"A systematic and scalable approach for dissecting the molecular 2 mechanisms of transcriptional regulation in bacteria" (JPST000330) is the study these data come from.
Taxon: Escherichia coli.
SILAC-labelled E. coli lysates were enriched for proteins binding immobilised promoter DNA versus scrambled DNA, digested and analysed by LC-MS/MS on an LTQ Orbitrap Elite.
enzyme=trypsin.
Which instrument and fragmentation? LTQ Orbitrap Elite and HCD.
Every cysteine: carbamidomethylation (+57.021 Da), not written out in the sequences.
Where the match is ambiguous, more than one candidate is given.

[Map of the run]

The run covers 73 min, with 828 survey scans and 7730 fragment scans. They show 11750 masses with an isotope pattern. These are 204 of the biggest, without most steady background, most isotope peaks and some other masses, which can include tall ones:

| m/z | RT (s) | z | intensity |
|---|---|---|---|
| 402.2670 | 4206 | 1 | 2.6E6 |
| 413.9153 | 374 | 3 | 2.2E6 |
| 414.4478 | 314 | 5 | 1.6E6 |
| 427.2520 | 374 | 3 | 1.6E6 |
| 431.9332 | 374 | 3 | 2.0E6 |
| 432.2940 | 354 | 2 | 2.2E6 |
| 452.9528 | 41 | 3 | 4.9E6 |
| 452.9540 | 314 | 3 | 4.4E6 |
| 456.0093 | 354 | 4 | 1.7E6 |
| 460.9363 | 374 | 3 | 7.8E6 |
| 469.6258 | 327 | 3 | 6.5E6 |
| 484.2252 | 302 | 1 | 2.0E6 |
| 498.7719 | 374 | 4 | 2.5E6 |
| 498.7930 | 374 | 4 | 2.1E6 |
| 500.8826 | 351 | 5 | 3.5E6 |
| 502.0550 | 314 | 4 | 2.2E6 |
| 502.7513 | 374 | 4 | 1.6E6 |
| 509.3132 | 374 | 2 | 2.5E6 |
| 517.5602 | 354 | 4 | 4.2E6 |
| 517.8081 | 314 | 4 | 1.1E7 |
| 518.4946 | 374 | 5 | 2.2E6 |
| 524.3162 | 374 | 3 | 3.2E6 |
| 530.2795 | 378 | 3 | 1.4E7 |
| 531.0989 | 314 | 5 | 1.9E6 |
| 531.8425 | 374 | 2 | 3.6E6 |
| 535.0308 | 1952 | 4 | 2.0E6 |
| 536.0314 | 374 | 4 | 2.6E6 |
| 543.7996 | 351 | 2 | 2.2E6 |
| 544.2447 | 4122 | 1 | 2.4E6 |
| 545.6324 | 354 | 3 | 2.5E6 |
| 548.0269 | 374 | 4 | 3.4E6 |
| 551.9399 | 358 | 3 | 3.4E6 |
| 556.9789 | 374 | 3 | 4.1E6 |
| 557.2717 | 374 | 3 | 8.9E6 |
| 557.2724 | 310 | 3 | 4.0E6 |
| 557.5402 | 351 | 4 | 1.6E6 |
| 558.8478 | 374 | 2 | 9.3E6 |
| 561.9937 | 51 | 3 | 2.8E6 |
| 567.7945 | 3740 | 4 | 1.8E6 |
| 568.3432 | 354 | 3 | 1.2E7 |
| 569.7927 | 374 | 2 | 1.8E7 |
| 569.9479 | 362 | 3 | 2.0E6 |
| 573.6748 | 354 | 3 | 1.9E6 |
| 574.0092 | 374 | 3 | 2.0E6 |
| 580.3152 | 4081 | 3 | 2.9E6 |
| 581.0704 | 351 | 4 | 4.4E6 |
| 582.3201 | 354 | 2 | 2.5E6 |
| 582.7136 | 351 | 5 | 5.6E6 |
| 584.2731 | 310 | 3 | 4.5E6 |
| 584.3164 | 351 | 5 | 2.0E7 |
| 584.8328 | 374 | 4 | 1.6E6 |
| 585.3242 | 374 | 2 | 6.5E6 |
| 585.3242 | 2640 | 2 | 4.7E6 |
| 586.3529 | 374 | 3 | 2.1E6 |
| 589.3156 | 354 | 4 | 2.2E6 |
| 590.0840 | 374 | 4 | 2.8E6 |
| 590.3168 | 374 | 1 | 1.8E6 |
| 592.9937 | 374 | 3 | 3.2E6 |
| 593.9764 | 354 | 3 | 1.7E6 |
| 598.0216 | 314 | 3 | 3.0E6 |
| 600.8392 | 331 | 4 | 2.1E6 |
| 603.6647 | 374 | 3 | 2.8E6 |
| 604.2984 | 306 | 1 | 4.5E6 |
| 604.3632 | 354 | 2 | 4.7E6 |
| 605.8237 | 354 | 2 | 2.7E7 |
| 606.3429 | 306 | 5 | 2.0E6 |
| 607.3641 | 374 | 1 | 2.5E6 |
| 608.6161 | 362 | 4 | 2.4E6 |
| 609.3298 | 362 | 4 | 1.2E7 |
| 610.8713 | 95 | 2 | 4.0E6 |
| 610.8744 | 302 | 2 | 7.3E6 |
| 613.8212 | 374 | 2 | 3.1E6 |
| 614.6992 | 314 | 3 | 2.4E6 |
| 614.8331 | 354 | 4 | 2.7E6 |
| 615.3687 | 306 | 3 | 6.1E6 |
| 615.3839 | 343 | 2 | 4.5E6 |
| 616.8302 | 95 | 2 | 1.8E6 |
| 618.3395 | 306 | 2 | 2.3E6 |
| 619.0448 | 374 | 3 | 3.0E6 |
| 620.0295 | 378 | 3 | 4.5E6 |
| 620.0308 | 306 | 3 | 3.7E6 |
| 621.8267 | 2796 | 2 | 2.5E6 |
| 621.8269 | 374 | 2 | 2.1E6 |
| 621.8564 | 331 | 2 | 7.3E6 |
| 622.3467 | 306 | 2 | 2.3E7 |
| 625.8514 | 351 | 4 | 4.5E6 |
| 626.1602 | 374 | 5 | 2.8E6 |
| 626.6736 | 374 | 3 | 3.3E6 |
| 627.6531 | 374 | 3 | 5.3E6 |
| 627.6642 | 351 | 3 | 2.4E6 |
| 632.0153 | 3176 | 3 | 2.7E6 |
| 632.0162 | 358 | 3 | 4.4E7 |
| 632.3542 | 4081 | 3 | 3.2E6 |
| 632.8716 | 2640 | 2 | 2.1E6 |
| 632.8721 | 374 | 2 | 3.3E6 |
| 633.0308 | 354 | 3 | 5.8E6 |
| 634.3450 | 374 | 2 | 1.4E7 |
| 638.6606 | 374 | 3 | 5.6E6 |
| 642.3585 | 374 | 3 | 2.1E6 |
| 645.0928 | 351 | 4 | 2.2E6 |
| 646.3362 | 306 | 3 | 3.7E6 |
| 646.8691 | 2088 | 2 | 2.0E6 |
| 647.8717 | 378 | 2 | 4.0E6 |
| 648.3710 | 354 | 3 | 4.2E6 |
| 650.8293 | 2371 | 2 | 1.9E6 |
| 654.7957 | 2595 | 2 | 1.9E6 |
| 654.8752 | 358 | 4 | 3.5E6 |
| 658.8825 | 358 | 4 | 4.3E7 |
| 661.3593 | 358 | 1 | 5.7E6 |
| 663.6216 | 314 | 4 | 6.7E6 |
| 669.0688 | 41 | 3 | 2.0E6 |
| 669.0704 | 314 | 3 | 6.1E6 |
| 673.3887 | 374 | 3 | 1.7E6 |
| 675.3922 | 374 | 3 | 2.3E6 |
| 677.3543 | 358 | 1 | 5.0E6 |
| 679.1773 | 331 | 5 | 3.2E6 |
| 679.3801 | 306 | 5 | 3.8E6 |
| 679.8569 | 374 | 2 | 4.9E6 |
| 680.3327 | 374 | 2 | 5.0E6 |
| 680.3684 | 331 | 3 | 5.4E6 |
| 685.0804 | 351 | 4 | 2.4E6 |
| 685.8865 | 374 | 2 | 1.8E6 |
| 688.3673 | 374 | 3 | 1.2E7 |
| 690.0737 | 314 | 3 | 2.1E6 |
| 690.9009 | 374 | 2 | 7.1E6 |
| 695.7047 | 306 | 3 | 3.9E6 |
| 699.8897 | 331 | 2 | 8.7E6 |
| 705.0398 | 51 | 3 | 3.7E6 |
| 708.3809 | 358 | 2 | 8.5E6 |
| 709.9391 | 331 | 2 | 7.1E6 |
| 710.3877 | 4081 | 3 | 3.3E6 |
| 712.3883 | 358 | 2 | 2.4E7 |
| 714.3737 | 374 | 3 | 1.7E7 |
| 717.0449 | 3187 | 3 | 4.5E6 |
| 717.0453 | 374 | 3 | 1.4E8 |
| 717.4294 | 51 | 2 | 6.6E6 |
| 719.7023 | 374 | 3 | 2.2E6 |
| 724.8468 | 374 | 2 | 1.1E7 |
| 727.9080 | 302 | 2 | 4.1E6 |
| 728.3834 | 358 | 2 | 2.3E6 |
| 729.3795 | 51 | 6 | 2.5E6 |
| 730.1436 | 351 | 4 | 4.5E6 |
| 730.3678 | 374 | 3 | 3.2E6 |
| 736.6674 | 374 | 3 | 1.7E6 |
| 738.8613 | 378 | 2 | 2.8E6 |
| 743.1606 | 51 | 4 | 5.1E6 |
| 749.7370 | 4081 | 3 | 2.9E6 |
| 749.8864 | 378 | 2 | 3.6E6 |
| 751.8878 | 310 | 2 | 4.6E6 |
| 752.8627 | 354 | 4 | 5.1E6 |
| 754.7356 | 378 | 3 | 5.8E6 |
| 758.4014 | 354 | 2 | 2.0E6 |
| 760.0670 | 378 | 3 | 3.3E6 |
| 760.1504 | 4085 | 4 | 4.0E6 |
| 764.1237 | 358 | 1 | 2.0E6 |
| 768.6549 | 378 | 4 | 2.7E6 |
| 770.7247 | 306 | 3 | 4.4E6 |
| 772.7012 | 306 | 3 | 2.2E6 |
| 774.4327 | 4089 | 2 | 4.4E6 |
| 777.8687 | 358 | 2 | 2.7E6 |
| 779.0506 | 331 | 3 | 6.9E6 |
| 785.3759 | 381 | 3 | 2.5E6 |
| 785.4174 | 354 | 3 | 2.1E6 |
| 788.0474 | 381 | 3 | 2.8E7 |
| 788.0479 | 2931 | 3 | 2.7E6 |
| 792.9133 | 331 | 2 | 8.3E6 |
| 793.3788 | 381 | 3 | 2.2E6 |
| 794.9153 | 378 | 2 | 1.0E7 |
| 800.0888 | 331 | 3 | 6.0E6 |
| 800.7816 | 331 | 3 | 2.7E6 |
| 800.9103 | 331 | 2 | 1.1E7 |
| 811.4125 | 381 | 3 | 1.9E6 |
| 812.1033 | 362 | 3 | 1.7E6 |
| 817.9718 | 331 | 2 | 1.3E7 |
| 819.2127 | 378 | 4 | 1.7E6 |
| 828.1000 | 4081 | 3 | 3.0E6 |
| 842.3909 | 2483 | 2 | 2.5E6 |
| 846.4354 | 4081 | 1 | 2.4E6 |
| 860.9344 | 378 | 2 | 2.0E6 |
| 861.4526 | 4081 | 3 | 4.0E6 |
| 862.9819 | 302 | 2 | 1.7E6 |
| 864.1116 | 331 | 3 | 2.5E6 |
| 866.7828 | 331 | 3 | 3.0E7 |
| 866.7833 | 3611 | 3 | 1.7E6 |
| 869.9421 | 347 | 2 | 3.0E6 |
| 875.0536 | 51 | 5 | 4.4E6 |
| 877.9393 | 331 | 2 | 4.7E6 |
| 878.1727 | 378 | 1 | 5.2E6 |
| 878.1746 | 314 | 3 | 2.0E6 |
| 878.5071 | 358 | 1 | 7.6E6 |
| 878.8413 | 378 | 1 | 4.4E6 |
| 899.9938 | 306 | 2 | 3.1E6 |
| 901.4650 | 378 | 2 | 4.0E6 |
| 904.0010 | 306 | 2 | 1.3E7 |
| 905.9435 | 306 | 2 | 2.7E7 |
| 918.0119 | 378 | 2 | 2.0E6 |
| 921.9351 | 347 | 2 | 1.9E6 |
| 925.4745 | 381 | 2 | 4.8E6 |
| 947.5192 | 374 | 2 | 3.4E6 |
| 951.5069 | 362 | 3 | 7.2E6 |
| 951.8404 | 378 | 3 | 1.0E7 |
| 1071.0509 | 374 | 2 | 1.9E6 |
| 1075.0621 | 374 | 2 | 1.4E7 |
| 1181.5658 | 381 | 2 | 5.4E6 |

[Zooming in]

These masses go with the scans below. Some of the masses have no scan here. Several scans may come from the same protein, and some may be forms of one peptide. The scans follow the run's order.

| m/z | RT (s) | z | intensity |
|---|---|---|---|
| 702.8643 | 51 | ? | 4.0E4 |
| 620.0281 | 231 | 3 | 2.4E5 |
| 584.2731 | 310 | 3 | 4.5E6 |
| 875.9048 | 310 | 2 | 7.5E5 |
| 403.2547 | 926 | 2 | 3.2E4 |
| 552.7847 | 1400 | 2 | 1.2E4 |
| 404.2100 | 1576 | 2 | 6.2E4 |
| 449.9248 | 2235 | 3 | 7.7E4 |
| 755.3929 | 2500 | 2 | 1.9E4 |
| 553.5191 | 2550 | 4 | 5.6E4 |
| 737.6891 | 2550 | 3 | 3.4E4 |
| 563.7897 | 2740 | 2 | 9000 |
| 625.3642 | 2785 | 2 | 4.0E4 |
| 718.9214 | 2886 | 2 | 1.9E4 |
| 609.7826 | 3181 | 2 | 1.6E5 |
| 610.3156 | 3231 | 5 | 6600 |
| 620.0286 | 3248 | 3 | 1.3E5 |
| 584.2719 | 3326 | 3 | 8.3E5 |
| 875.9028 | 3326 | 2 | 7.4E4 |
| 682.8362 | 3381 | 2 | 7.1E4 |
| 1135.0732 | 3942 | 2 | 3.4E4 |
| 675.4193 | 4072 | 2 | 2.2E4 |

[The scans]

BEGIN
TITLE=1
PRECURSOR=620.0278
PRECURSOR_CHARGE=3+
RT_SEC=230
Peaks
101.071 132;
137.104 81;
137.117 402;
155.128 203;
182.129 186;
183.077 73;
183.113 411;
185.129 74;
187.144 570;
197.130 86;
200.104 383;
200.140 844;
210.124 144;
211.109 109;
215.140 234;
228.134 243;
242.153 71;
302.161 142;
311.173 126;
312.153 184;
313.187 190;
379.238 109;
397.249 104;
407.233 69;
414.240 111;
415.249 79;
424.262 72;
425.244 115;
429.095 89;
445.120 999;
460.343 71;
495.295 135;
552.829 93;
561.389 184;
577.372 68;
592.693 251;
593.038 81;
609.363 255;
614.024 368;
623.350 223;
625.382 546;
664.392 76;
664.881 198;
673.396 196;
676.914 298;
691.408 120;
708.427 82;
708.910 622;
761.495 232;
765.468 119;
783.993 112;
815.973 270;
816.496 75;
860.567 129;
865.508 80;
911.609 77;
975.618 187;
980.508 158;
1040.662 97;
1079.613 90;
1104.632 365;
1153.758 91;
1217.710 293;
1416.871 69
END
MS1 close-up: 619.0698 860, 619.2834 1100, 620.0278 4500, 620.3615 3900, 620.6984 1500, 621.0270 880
Marked peaks: {"a1": 101.071, "y1-H2O": 137.117, "y1": 155.128, "IA internal": 185.129, "TI-CO internal": 187.144, "TI-H2O internal": 197.130, "AQ internal": 200.104, "a2": 200.140, "b2-H2O": 210.124, "b2-NH3": 211.109, "TI internal": 215.140, "b2": 228.134, "y2": 302.161, "b3-H2O": 311.173, "b3-NH3": 312.153, "IAQ internal": 313.187, "y3": 415.249, "b4-H2O": 424.262, "b4-NH3": 425.244, "b5-H2O": 495.295, "y9 2+": 552.829, "y5-CH4SO": 561.389, "y10 2+": 609.363, "precursor-H2O 3+": 614.024, "b6-H2O": 623.350, "y5": 625.382, "y11-H2O 2+": 664.392, "y11-NH3 2+": 664.881, "y11 2+": 673.396, "y12-CH4SO 2+": 676.914, "y12 2+": 708.910, "y6": 761.495, "y14 2+": 815.973, "y7": 860.567, "y15 2+": 865.508, "b9-H2O": 980.508, "y9": 1104.632, "y10": 1217.710}
Proposed sequence: QVTIAQLEDVK[Label:13C(6)15N(2)]PLLM[Oxidation]K[Label:13C(6)15N(2)]
Confidence: 99%
Runners-up: none found
Source protein: High-affinity zinc uptake system protein ZnuA (znuA, P39172)

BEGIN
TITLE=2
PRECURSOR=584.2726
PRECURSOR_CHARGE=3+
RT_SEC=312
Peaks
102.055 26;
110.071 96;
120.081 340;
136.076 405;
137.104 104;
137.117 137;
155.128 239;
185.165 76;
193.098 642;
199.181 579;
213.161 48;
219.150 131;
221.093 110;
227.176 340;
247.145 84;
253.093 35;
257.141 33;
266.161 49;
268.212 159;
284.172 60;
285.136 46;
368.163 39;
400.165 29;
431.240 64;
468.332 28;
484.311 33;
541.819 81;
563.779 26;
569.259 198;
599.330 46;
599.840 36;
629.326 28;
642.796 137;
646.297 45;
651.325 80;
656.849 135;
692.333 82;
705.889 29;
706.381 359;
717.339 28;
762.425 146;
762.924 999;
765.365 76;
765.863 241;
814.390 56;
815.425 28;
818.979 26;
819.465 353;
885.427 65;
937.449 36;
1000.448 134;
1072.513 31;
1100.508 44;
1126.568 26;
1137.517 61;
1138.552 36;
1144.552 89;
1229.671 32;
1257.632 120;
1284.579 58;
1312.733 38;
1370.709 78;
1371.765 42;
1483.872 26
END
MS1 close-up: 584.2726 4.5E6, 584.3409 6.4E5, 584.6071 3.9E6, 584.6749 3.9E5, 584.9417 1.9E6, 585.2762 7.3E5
Marked peaks: {"imm. E": 102.055, "imm. H": 110.071, "imm. F": 120.081, "imm. Y": 136.076, "y1-H2O": 137.117, "y1": 155.128, "a2": 193.098, "b2": 221.093, "y2-H2O": 266.161, "y2": 284.172, "b3": 368.163, "FHD internal": 400.165, "y3": 431.240, "y9 2+": 569.259, "y10 2+": 642.796, "y5": 651.325, "y11 2+": 692.333, "y12 2+": 765.863, "y6": 814.390, "y7": 885.427, "y8": 1000.448, "y9": 1137.517, "y10": 1284.579}
Proposed sequence: GYFVFHDAYGYFEK[Label:13C(6)15N(2)]
Confidence: 99%
Runners-up: none found
Source protein: High-affinity zinc uptake system protein ZnuA (znuA, P39172)

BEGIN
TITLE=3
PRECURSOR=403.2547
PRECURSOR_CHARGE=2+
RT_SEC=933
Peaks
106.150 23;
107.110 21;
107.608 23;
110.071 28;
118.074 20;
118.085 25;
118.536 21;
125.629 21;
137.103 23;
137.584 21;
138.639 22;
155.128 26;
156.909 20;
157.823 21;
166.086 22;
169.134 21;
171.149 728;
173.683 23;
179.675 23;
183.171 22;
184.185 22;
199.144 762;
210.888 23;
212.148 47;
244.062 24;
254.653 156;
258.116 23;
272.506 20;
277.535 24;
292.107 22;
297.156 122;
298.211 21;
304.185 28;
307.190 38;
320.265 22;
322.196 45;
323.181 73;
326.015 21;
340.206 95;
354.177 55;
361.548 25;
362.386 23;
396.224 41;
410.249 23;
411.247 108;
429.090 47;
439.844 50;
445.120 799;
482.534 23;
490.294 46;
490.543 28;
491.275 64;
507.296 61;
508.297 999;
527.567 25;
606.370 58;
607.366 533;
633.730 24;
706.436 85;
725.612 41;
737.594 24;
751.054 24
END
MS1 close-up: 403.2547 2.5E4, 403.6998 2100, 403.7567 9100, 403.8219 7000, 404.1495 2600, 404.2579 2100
Marked peaks: {"y1": 155.128, "a2": 171.149, "b2": 199.144, "y2": 212.148, "y5 2+": 254.653, "PAQ internal": 297.156, "b3": 298.211, "y6 2+": 304.185, "y3-H2O": 322.196, "y3-NH3": 323.181, "y3": 340.206, "PAQG internal": 354.177, "VPAQ internal": 396.224, "y4": 411.247, "y5-NH3": 491.275, "y5": 508.297, "y6": 607.366, "y7": 706.436}
Proposed sequence: VVVPAQGK[Label:13C(6)15N(2)]
Confidence: 99%
Runners-up: none found
Source protein: Isocitrate dehydrogenase [NADP] (icd, P08200)

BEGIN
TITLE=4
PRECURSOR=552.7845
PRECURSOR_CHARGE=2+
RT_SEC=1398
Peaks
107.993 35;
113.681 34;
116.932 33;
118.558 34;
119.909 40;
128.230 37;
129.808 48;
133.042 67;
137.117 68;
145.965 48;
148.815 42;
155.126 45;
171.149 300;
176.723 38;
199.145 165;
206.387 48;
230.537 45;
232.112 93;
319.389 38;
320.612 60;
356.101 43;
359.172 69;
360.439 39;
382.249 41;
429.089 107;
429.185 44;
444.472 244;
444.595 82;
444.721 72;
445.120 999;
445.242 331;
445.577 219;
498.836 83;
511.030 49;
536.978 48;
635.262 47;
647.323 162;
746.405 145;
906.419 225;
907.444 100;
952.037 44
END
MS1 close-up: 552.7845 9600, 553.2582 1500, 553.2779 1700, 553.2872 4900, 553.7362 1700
Marked peaks: {"imm. C(cam)": 133.042, "y1-H2O": 137.117, "y1": 155.126, "a2": 171.149, "b2": 199.145, "b3": 359.172, "y6": 647.323, "y7": 746.405, "y8": 906.419}
Proposed sequence: VVCVGSNYAK[Label:13C(6)15N(2)]
Confidence: 60%
Runners-up: none of these [40%]
Source protein: Oxaloacetate tautomerase YcgM (ycgM, P76004), if the peptide is right

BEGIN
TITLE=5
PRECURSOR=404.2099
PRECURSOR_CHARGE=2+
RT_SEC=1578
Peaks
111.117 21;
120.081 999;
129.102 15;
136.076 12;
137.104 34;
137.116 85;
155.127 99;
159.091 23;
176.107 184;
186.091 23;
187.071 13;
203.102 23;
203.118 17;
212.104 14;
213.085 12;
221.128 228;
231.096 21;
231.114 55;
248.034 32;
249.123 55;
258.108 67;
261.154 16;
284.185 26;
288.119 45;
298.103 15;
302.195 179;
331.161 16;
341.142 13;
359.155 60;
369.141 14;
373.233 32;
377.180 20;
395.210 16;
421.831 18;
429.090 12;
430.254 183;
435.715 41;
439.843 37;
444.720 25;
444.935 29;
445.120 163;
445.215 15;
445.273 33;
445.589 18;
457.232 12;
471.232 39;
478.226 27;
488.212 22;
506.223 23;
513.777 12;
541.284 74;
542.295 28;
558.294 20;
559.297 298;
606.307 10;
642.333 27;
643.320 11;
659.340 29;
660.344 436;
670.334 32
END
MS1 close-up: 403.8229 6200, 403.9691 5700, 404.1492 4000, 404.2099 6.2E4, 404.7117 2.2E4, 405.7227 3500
Marked peaks: {"imm. F": 120.081, "y1-H2O": 137.116, "y1": 155.127, "EG internal": 187.071, "TE-CO internal": 203.102, "TE-H2O internal": 213.085, "a2": 221.128, "TE internal": 231.096, "b2-H2O": 231.114, "b2": 249.123, "EGA internal": 258.108, "y2-H2O": 284.185, "TEG internal": 288.119, "y2": 302.195, "TEGA internal": 359.155, "y3": 373.233, "y4": 430.254, "a5": 478.226, "b5-H2O": 488.212, "b5": 506.223, "y5-H2O": 541.284, "y5": 559.297, "y6-H2O": 642.333, "y6-NH3": 643.320, "y6": 660.344}
Proposed sequence: FTEGAFK[Label:13C(6)15N(2)]
Confidence: 99%
Runners-up: none found
Source protein: Isocitrate dehydrogenase [NADP] (icd, P08200)

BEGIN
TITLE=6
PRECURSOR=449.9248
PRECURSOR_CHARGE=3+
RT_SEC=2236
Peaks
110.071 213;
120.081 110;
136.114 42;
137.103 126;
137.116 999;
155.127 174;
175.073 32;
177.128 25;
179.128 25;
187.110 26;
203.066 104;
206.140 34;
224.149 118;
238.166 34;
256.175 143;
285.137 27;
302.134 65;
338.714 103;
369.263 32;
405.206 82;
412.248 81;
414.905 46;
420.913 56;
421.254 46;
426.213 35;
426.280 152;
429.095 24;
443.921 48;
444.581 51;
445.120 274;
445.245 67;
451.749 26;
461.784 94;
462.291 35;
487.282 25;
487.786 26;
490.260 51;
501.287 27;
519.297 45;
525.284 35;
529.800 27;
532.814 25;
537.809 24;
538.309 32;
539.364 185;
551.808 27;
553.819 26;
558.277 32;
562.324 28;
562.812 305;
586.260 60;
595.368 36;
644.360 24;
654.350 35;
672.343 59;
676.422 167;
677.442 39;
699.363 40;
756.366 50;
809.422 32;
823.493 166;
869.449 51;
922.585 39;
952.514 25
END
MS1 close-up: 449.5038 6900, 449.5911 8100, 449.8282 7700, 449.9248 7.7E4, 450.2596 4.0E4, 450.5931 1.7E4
Marked peaks: {"imm. H": 110.071, "imm. F": 120.081, "y1-H2O": 137.116, "y1": 155.127, "SD-CO internal": 175.073, "SD internal": 203.066, "b2-H2O": 206.140, "b2": 224.149, "y2-H2O": 238.166, "y2": 256.175, "FH internal": 285.137, "SDV internal": 302.134, "y6 2+": 338.714, "y3": 369.263, "b7 2+": 405.206, "y7 2+": 412.248, "y11 3+": 420.913, "HLGL internal": 421.254, "y4": 426.280, "precursor-H2O 3+": 443.921, "y8 2+": 461.784, "b9 2+": 490.260, "y9 2+": 519.297, "y5": 539.364, "y10 2+": 562.812, "b6": 672.343, "y6": 676.422, "y7": 823.493}
Proposed sequence: SK[Label:13C(6)15N(2)]SDVFHLGLTK[Label:13C(6)15N(2)]
Confidence: 99%
Runners-up: none found
Source protein: Uridine phosphorylase (udp, P12758)

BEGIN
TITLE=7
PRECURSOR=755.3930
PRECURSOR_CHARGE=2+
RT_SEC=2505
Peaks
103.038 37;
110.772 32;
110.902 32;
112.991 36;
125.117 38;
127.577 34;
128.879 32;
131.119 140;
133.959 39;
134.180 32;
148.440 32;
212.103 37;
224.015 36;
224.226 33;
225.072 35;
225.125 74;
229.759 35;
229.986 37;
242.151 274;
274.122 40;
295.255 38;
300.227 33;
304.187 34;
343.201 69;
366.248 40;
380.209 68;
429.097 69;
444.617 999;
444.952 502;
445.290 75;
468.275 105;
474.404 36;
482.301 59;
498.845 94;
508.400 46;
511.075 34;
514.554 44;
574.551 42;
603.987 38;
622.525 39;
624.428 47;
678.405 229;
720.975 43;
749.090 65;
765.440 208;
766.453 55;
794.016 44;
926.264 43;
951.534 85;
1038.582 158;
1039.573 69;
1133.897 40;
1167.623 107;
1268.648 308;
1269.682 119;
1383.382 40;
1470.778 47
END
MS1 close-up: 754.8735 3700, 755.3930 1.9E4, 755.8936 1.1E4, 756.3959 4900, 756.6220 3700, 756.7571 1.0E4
Marked peaks: {"b2-NH3": 225.125, "b2": 242.151, "b3": 343.201, "y4-NH3": 380.209, "y5": 468.275, "y7": 678.405, "y8": 765.440, "y9": 951.534, "y12": 1268.648}
Proposed sequence: IQTESWSPLAQGGK[Label:13C(6)15N(2)]
Confidence: 80%
Runners-up: none of these [20%]
Source protein: Methylglyoxal reductase DkgA (dkgA, Q8XBT6), if the peptide is right

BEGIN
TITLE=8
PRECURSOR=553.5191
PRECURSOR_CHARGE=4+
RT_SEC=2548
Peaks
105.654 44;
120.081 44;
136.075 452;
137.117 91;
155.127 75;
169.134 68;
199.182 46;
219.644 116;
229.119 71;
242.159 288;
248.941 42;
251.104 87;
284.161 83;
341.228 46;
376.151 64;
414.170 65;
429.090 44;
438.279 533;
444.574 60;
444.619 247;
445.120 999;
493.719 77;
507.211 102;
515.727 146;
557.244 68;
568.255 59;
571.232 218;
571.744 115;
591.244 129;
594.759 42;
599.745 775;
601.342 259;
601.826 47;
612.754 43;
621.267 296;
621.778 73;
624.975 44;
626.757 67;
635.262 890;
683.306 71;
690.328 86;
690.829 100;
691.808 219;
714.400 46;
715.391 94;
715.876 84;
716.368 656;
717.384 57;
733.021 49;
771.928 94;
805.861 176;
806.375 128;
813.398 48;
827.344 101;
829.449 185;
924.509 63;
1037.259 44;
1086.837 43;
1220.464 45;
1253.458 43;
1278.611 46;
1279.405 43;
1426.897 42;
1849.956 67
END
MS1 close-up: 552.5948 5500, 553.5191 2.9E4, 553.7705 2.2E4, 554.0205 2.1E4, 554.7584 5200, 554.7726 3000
Marked peaks: {"imm. Y": 136.075, "y1-H2O": 137.117, "y1": 155.127, "y4 2+": 219.644, "LD internal": 229.119, "y2": 242.159, "PVS internal": 284.161, "y3": 341.228, "DYP internal": 376.151, "b6 2+": 414.170, "y4": 438.279, "b7 2+": 507.211, "b8 2+": 571.232, "b9 2+": 599.745, "y5": 601.342, "b10-NH3 2+": 626.757, "b10 2+": 635.262, "b11 2+": 691.808, "y6": 716.368, "b13 2+": 805.861, "y7": 829.449}
Proposed sequence: M[Oxidation]YQHHNWQGALLDYPVSK[Label:13C(6)15N(2)]
Confidence: 95%
Runners-up: none found
Source protein: Oxaloacetate tautomerase YcgM (ycgM, P76004)

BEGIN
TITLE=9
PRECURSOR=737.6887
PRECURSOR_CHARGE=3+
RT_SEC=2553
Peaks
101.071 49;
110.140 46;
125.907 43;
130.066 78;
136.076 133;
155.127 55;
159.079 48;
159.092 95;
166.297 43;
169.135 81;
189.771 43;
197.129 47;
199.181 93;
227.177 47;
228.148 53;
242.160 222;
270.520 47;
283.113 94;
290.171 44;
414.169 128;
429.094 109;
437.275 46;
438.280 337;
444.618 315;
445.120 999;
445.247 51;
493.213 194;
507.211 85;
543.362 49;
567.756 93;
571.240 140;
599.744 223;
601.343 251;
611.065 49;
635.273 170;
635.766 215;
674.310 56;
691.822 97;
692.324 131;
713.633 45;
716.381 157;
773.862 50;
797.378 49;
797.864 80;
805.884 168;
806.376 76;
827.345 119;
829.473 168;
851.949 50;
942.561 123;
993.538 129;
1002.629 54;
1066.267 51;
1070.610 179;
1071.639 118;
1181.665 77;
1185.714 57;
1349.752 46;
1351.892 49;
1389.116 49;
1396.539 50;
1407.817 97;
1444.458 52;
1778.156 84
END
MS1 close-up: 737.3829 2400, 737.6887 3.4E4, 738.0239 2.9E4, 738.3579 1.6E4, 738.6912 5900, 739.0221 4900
The same neutral mass as scan 8, in a different charge state and at about the same time. Shared peaks include scan 8's b9 2+, b10 2+, b11 2+, y1, y2, y4, y5 and y6.
Marked peaks: {"imm. Q": 101.071, "imm. Y": 136.076, "y1": 155.127, "imm. W": 159.092, "y2": 242.160, "a2": 283.113, "b6 2+": 414.169, "y4": 438.280, "b7 2+": 507.211, "b8 2+": 571.240, "b9 2+": 599.744, "y5": 601.343, "b10 2+": 635.273, "b11 2+": 691.822, "b11 2+ iso1": 692.324, "y6": 716.381, "b6": 827.345, "y7": 829.473, "y8": 942.561, "y10": 1070.610}
Proposed sequence: M[Oxidation]YQHHNWQGALLDYPVSK[Label:13C(6)15N(2)]
Confidence: 98%
Runners-up: none found
Source protein: Oxaloacetate tautomerase YcgM (ycgM, P76004)

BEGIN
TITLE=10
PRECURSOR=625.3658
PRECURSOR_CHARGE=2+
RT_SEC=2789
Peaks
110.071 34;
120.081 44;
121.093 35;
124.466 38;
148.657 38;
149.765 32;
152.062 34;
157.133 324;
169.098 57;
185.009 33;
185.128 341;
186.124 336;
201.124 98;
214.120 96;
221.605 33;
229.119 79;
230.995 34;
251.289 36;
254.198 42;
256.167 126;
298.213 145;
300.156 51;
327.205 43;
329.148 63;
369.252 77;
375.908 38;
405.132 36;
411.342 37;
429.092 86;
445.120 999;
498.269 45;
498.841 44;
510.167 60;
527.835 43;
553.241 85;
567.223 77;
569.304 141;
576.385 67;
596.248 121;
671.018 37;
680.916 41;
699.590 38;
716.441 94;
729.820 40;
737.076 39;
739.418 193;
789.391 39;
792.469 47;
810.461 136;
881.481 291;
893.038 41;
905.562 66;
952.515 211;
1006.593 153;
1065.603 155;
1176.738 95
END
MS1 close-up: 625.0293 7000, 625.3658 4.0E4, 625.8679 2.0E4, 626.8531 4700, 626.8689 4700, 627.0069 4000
Marked peaks: {"a2": 157.133, "b2": 185.128, "AAA internal": 214.120, "y2": 254.198, "LAA internal": 256.167, "b3": 298.213, "LAAA internal": 327.205, "b4": 369.252, "y4": 498.269, "y5": 569.304, "y7": 739.418, "y9": 881.481, "y10": 952.515, "y11": 1065.603}
Proposed sequence: AILAAAGIAEDVK[Label:13C(6)15N(2)]
Confidence: 99%
Runners-up: none found
Source protein: Small ribosomal subunit protein uS13 (rpsM, P0A7T1)

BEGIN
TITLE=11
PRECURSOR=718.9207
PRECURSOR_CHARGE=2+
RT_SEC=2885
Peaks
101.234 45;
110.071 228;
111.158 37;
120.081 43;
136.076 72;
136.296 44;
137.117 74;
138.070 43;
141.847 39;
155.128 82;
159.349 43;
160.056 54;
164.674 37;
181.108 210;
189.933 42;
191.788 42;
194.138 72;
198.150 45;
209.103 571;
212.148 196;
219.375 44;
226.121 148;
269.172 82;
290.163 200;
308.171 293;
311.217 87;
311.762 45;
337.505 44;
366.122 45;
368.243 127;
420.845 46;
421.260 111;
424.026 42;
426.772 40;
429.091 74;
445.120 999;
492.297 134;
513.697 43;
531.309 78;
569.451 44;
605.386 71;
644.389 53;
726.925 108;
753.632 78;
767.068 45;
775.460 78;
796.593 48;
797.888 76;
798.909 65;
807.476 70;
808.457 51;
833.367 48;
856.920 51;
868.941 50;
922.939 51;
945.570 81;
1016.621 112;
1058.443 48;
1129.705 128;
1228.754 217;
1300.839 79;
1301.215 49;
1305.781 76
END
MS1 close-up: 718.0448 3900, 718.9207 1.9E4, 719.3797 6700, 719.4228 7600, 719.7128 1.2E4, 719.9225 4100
Marked peaks: {"imm. H": 110.071, "imm. Y": 136.076, "y1-H2O": 137.117, "y1": 155.128, "a2": 181.108, "y2-H2O": 194.138, "b2": 209.103, "y2": 212.148, "b3-H2O": 290.163, "b3": 308.171, "y3": 311.217, "y4": 368.243, "b4": 421.260, "b5": 492.297, "y5": 531.309, "b6": 605.386, "y6": 644.389, "b8-H2O": 775.460, "y9": 945.570, "y12": 1228.754}
Proposed sequence: HAVIALTSIYGVGK[Label:13C(6)15N(2)]
Confidence: 99%
Runners-up: none found
Source protein: Small ribosomal subunit protein uS13 (rpsM, P0A7T1)

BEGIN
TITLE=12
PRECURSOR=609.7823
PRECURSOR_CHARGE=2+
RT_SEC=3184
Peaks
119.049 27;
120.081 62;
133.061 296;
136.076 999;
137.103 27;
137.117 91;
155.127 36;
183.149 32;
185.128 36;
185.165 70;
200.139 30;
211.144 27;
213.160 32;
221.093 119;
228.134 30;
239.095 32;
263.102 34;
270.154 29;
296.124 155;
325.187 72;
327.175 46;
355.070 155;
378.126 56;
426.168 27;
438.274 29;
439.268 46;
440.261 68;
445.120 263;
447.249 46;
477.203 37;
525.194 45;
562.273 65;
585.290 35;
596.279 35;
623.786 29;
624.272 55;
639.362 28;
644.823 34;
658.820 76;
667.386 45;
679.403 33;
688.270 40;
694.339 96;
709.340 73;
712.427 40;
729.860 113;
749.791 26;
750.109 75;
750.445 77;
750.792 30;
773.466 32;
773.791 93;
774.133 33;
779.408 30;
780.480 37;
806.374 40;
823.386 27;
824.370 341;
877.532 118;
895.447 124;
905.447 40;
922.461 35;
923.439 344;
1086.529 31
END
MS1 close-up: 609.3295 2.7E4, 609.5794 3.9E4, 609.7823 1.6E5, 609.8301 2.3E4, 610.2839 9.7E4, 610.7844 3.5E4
Marked peaks: {"imm. F": 120.081, "y2": 133.061, "imm. Y": 136.076, "YG internal": 221.093, "FD internal": 263.102, "y3": 296.124, "YFD internal": 426.168, "b3": 447.249, "FDFD internal": 525.194, "b4": 562.273, "b5": 709.340, "b6": 824.370, "a7": 895.447, "b7": 923.439}
Proposed sequence: K[Label:13C(6)15N(2)]YFDFDVYGG
Confidence: 99%
Runners-up: none found
Source protein: Histidine-binding periplasmic protein (hisJ, P0AEU2)

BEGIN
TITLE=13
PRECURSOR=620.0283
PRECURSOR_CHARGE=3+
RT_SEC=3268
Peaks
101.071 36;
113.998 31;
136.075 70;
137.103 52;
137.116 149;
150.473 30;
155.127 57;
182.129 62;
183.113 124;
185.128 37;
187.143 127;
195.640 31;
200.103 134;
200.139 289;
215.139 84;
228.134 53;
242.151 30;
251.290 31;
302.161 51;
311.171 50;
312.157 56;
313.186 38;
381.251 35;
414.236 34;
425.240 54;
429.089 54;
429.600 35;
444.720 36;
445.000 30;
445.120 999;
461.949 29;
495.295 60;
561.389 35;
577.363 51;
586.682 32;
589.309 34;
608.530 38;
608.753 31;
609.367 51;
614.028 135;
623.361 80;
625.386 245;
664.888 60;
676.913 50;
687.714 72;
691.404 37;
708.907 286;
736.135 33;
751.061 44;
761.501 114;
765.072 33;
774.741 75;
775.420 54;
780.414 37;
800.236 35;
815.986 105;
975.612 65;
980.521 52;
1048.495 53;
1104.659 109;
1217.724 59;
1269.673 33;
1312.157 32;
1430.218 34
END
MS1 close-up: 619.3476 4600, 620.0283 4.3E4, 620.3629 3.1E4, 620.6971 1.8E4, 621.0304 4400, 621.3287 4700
The same precursor as scan 1, but 51 min later. The peaks in common include that scan's y1, y2, y5, y6, y10, y10 2+, y12 2+ and y14 2+.
Marked peaks: {"a1": 101.071, "y1-H2O": 137.116, "y1": 155.127, "a2": 200.139, "b2": 228.134, "y2": 302.161, "b3-H2O": 311.171, "b3-NH3": 312.157, "IAQ internal": 313.186, "y6 2+": 381.251, "TIAQ internal": 414.236, "b4-NH3": 425.240, "b5-H2O": 495.295, "y5-CH4SO": 561.389, "y10-CH4SO 2+": 577.363, "y10 2+": 609.367, "precursor-H2O 3+": 614.028, "b6-H2O": 623.361, "y5": 625.386, "y11-NH3 2+": 664.888, "y12-CH4SO 2+": 676.913, "y12 2+": 708.907, "y6": 761.501, "y14 2+": 815.986, "b9-H2O": 980.521, "y10": 1217.724}
Proposed sequence: QVTIAQLEDVK[Label:13C(6)15N(2)]PLLM[Oxidation]K[Label:13C(6)15N(2)]
Confidence: 90%
Runners-up: none found
Source protein: High-affinity zinc uptake system protein ZnuA (znuA, P39172)

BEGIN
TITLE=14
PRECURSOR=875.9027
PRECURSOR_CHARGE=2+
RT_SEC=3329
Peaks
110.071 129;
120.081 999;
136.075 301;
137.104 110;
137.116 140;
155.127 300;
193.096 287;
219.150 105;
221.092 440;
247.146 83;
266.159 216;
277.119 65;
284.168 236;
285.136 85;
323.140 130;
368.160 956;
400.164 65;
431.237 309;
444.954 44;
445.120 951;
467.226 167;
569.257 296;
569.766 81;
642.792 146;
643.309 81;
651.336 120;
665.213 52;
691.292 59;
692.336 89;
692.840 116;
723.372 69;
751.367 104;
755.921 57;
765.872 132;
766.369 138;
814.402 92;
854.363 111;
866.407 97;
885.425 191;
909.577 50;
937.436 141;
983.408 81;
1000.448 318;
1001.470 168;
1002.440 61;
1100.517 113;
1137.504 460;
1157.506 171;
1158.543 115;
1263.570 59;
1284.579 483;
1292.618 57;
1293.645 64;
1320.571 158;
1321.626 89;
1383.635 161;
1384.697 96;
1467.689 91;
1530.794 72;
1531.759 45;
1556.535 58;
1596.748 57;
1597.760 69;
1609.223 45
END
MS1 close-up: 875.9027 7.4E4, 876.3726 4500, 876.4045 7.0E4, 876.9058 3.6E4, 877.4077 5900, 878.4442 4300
Same neutral mass as scan 2, in a different charge state, but 50 min later. The peaks in common include that scan's y3, y7, y8, y9, y9 2+, y10, y10 2+ and y11 2+.
Marked peaks: {"imm. H": 110.071, "imm. F": 120.081, "imm. Y": 136.075, "y1-H2O": 137.116, "y1": 155.127, "a2": 193.096, "FV-CO internal": 219.150, "b2": 221.092, "FV internal": 247.146, "y2-H2O": 266.159, "FE internal": 277.119, "y2": 284.168, "FH internal": 285.136, "b3": 368.160, "FHD internal": 400.164, "y3": 431.237, "b4": 467.226, "y9 2+": 569.257, "y10 2+": 642.792, "y11 2+": 692.336, "y11 2+ iso1": 692.840, "y7": 885.425, "y8": 1000.448, "y9": 1137.504, "b10": 1157.506, "y10": 1284.579, "b11": 1320.571, "y11": 1383.635}
Proposed sequence: GYFVFHDAYGYFEK[Label:13C(6)15N(2)]
Confidence: 99%
Runners-up: none found
Source protein: High-affinity zinc uptake system protein ZnuA (znuA, P39172)

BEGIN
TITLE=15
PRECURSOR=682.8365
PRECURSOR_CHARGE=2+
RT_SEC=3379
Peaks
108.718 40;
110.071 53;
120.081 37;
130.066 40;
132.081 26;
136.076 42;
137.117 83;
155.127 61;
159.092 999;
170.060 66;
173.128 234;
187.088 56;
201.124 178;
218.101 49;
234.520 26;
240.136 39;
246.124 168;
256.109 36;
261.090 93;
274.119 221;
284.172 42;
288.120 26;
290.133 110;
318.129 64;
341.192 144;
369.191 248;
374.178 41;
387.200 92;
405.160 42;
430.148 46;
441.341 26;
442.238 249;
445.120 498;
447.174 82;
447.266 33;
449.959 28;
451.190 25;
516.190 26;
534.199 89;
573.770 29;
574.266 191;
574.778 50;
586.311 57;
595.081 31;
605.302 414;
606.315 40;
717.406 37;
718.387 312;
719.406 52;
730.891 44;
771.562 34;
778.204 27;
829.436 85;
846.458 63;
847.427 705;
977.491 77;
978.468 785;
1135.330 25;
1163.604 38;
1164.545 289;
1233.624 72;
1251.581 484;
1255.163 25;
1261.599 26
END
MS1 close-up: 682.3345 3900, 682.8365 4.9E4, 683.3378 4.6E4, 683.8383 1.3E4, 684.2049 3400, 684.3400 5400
Marked peaks: {"imm. Y": 136.076, "y1-H2O": 137.117, "y1": 155.127, "imm. W": 159.092, "a2": 173.128, "b2": 201.124, "SW-CO internal": 246.124, "SW-H2O internal": 256.109, "ME internal": 261.090, "SW internal": 274.119, "y2": 284.172, "TGE internal": 288.120, "WM-CO internal": 290.133, "WM internal": 318.129, "y3": 341.192, "b3-H2O": 369.191, "b3": 387.200, "SWM internal": 405.160, "y4": 442.238, "SWME internal": 534.199, "y9-H2O 2+": 573.770, "y9-NH3 2+": 574.266, "y5": 605.302, "y6": 718.387, "y7": 847.427, "y8": 978.468, "y9": 1164.545, "y10": 1251.581}
Proposed sequence: ISWMEIYTGEK[Label:13C(6)15N(2)]
Confidence: 99%
Runners-up: none found
Source protein: Isocitrate dehydrogenase [NADP] (icd, P08200)

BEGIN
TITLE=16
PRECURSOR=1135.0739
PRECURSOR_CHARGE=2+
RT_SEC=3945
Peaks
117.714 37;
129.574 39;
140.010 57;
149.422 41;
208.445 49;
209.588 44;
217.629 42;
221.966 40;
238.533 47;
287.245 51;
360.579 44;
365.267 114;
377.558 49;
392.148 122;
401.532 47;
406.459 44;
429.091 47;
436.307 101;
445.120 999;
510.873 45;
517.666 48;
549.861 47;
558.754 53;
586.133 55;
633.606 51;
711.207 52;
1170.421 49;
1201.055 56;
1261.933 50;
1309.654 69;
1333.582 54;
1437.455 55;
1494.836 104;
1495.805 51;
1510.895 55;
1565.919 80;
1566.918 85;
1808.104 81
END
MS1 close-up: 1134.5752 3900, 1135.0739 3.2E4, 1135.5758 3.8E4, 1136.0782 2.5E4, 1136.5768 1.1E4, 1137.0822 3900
Marked peaks: {"y3": 365.267, "b3": 392.148, "y4": 436.307}
Proposed sequence: DFEAQLASTETQVGNELAPLK[Label:13C(6)15N(2)]
Confidence: 60%
Runners-up: none of these [40%]
Source protein: High-affinity zinc uptake system protein ZnuA (znuA, P39172), if the peptide is right

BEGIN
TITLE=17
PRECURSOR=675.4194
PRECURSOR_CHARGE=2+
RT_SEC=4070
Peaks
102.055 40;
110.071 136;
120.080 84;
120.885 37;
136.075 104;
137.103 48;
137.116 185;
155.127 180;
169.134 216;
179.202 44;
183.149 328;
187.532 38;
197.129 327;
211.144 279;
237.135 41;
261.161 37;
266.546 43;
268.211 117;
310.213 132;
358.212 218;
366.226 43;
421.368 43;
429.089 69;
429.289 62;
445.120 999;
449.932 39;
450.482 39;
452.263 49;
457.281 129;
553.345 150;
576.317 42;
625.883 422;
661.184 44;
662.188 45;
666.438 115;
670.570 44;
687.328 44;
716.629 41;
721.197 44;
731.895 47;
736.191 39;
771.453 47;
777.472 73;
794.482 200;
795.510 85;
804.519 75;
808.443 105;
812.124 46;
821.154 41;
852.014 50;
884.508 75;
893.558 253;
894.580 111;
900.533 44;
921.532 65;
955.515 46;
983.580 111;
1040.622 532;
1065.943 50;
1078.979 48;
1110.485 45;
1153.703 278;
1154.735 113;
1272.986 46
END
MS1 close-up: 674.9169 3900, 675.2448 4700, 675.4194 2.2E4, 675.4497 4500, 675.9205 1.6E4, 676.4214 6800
Marked peaks: {"imm. E": 102.055, "imm. F": 120.080, "y1-H2O": 137.116, "y1": 155.127, "a2": 169.134, "PL-CO internal": 183.149, "b2": 197.129, "PL internal": 211.144, "LF internal": 261.161, "y2": 268.211, "b3": 310.213, "PLF internal": 358.212, "a4": 429.289, "b4": 457.281, "y5": 553.345, "y11 2+": 625.883, "y7": 794.482, "y8": 893.558, "y9": 1040.622, "y10": 1153.703}
Proposed sequence: VPLFVQIGEVIK[Label:13C(6)15N(2)]
Confidence: 99%
Runners-up: none found
Source protein: Elongation factor P (efp, P0A6N6)

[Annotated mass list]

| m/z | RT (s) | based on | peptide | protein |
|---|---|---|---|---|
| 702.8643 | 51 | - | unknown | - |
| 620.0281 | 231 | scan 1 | QVTIAQLEDVK[Label:13C(6)15N(2)]PLLM[Oxidation]K[Label:13C(6)15N(2)] | znuA |
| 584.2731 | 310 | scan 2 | GYFVFHDAYGYFEK[Label:13C(6)15N(2)] | znuA |
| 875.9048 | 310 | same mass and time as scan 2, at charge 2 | GYFVFHDAYGYFEK[Label:13C(6)15N(2)] | znuA |
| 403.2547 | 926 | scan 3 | VVVPAQGK[Label:13C(6)15N(2)] | icd |
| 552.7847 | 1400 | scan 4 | VVCVGSNYAK[Label:13C(6)15N(2)] (uncertain) | ycgM, if the peptide is right |
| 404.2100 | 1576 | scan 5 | FTEGAFK[Label:13C(6)15N(2)] | icd |
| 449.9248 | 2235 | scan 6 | SK[Label:13C(6)15N(2)]SDVFHLGLTK[Label:13C(6)15N(2)] | udp |
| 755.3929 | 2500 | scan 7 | IQTESWSPLAQGGK[Label:13C(6)15N(2)] (uncertain) | dkgA, if the peptide is right |
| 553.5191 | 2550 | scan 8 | M[Oxidation]YQHHNWQGALLDYPVSK[Label:13C(6)15N(2)] | ycgM |
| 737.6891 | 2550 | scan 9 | M[Oxidation]YQHHNWQGALLDYPVSK[Label:13C(6)15N(2)] | ycgM |
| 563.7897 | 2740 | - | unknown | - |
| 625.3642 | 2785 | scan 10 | AILAAAGIAEDVK[Label:13C(6)15N(2)] | rpsM |
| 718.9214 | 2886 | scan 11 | HAVIALTSIYGVGK[Label:13C(6)15N(2)] | rpsM |
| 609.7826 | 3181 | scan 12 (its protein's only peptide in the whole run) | K[Label:13C(6)15N(2)]YFDFDVYGG | hisJ (rests on one peptide) |
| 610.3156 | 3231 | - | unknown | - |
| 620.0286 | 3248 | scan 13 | QVTIAQLEDVK[Label:13C(6)15N(2)]PLLM[Oxidation]K[Label:13C(6)15N(2)] | znuA |
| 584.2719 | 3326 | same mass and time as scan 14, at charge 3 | GYFVFHDAYGYFEK[Label:13C(6)15N(2)] | znuA |
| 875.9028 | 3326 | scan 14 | GYFVFHDAYGYFEK[Label:13C(6)15N(2)] | znuA |
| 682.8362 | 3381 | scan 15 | ISWMEIYTGEK[Label:13C(6)15N(2)] | icd |
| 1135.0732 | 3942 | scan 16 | DFEAQLASTETQVGNELAPLK[Label:13C(6)15N(2)] (uncertain) | znuA, if the peptide is right |
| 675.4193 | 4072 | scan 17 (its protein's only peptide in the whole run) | VPLFVQIGEVIK[Label:13C(6)15N(2)] | efp (rests on one peptide) |

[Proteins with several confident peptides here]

- Scans 1, 2, 13 and 14: 2 peptides of High-affinity zinc uptake system protein ZnuA (znuA, P39172). These scans cover residues 101-116 and 202-215 of its 310 residues. Scan 16 may belong here too.
- Scans 3, 5 and 15: 3 peptides of Isocitrate dehydrogenase [NADP] (icd, P08200). These scans cover residues 5-12, 63-73 and 236-242 of its 416 residues.
- Scans 10 and 11: 2 peptides of Small ribosomal subunit protein uS13 (rpsM, P0A7T1). These scans cover residues 14-27 and 32-44 of its 118 residues.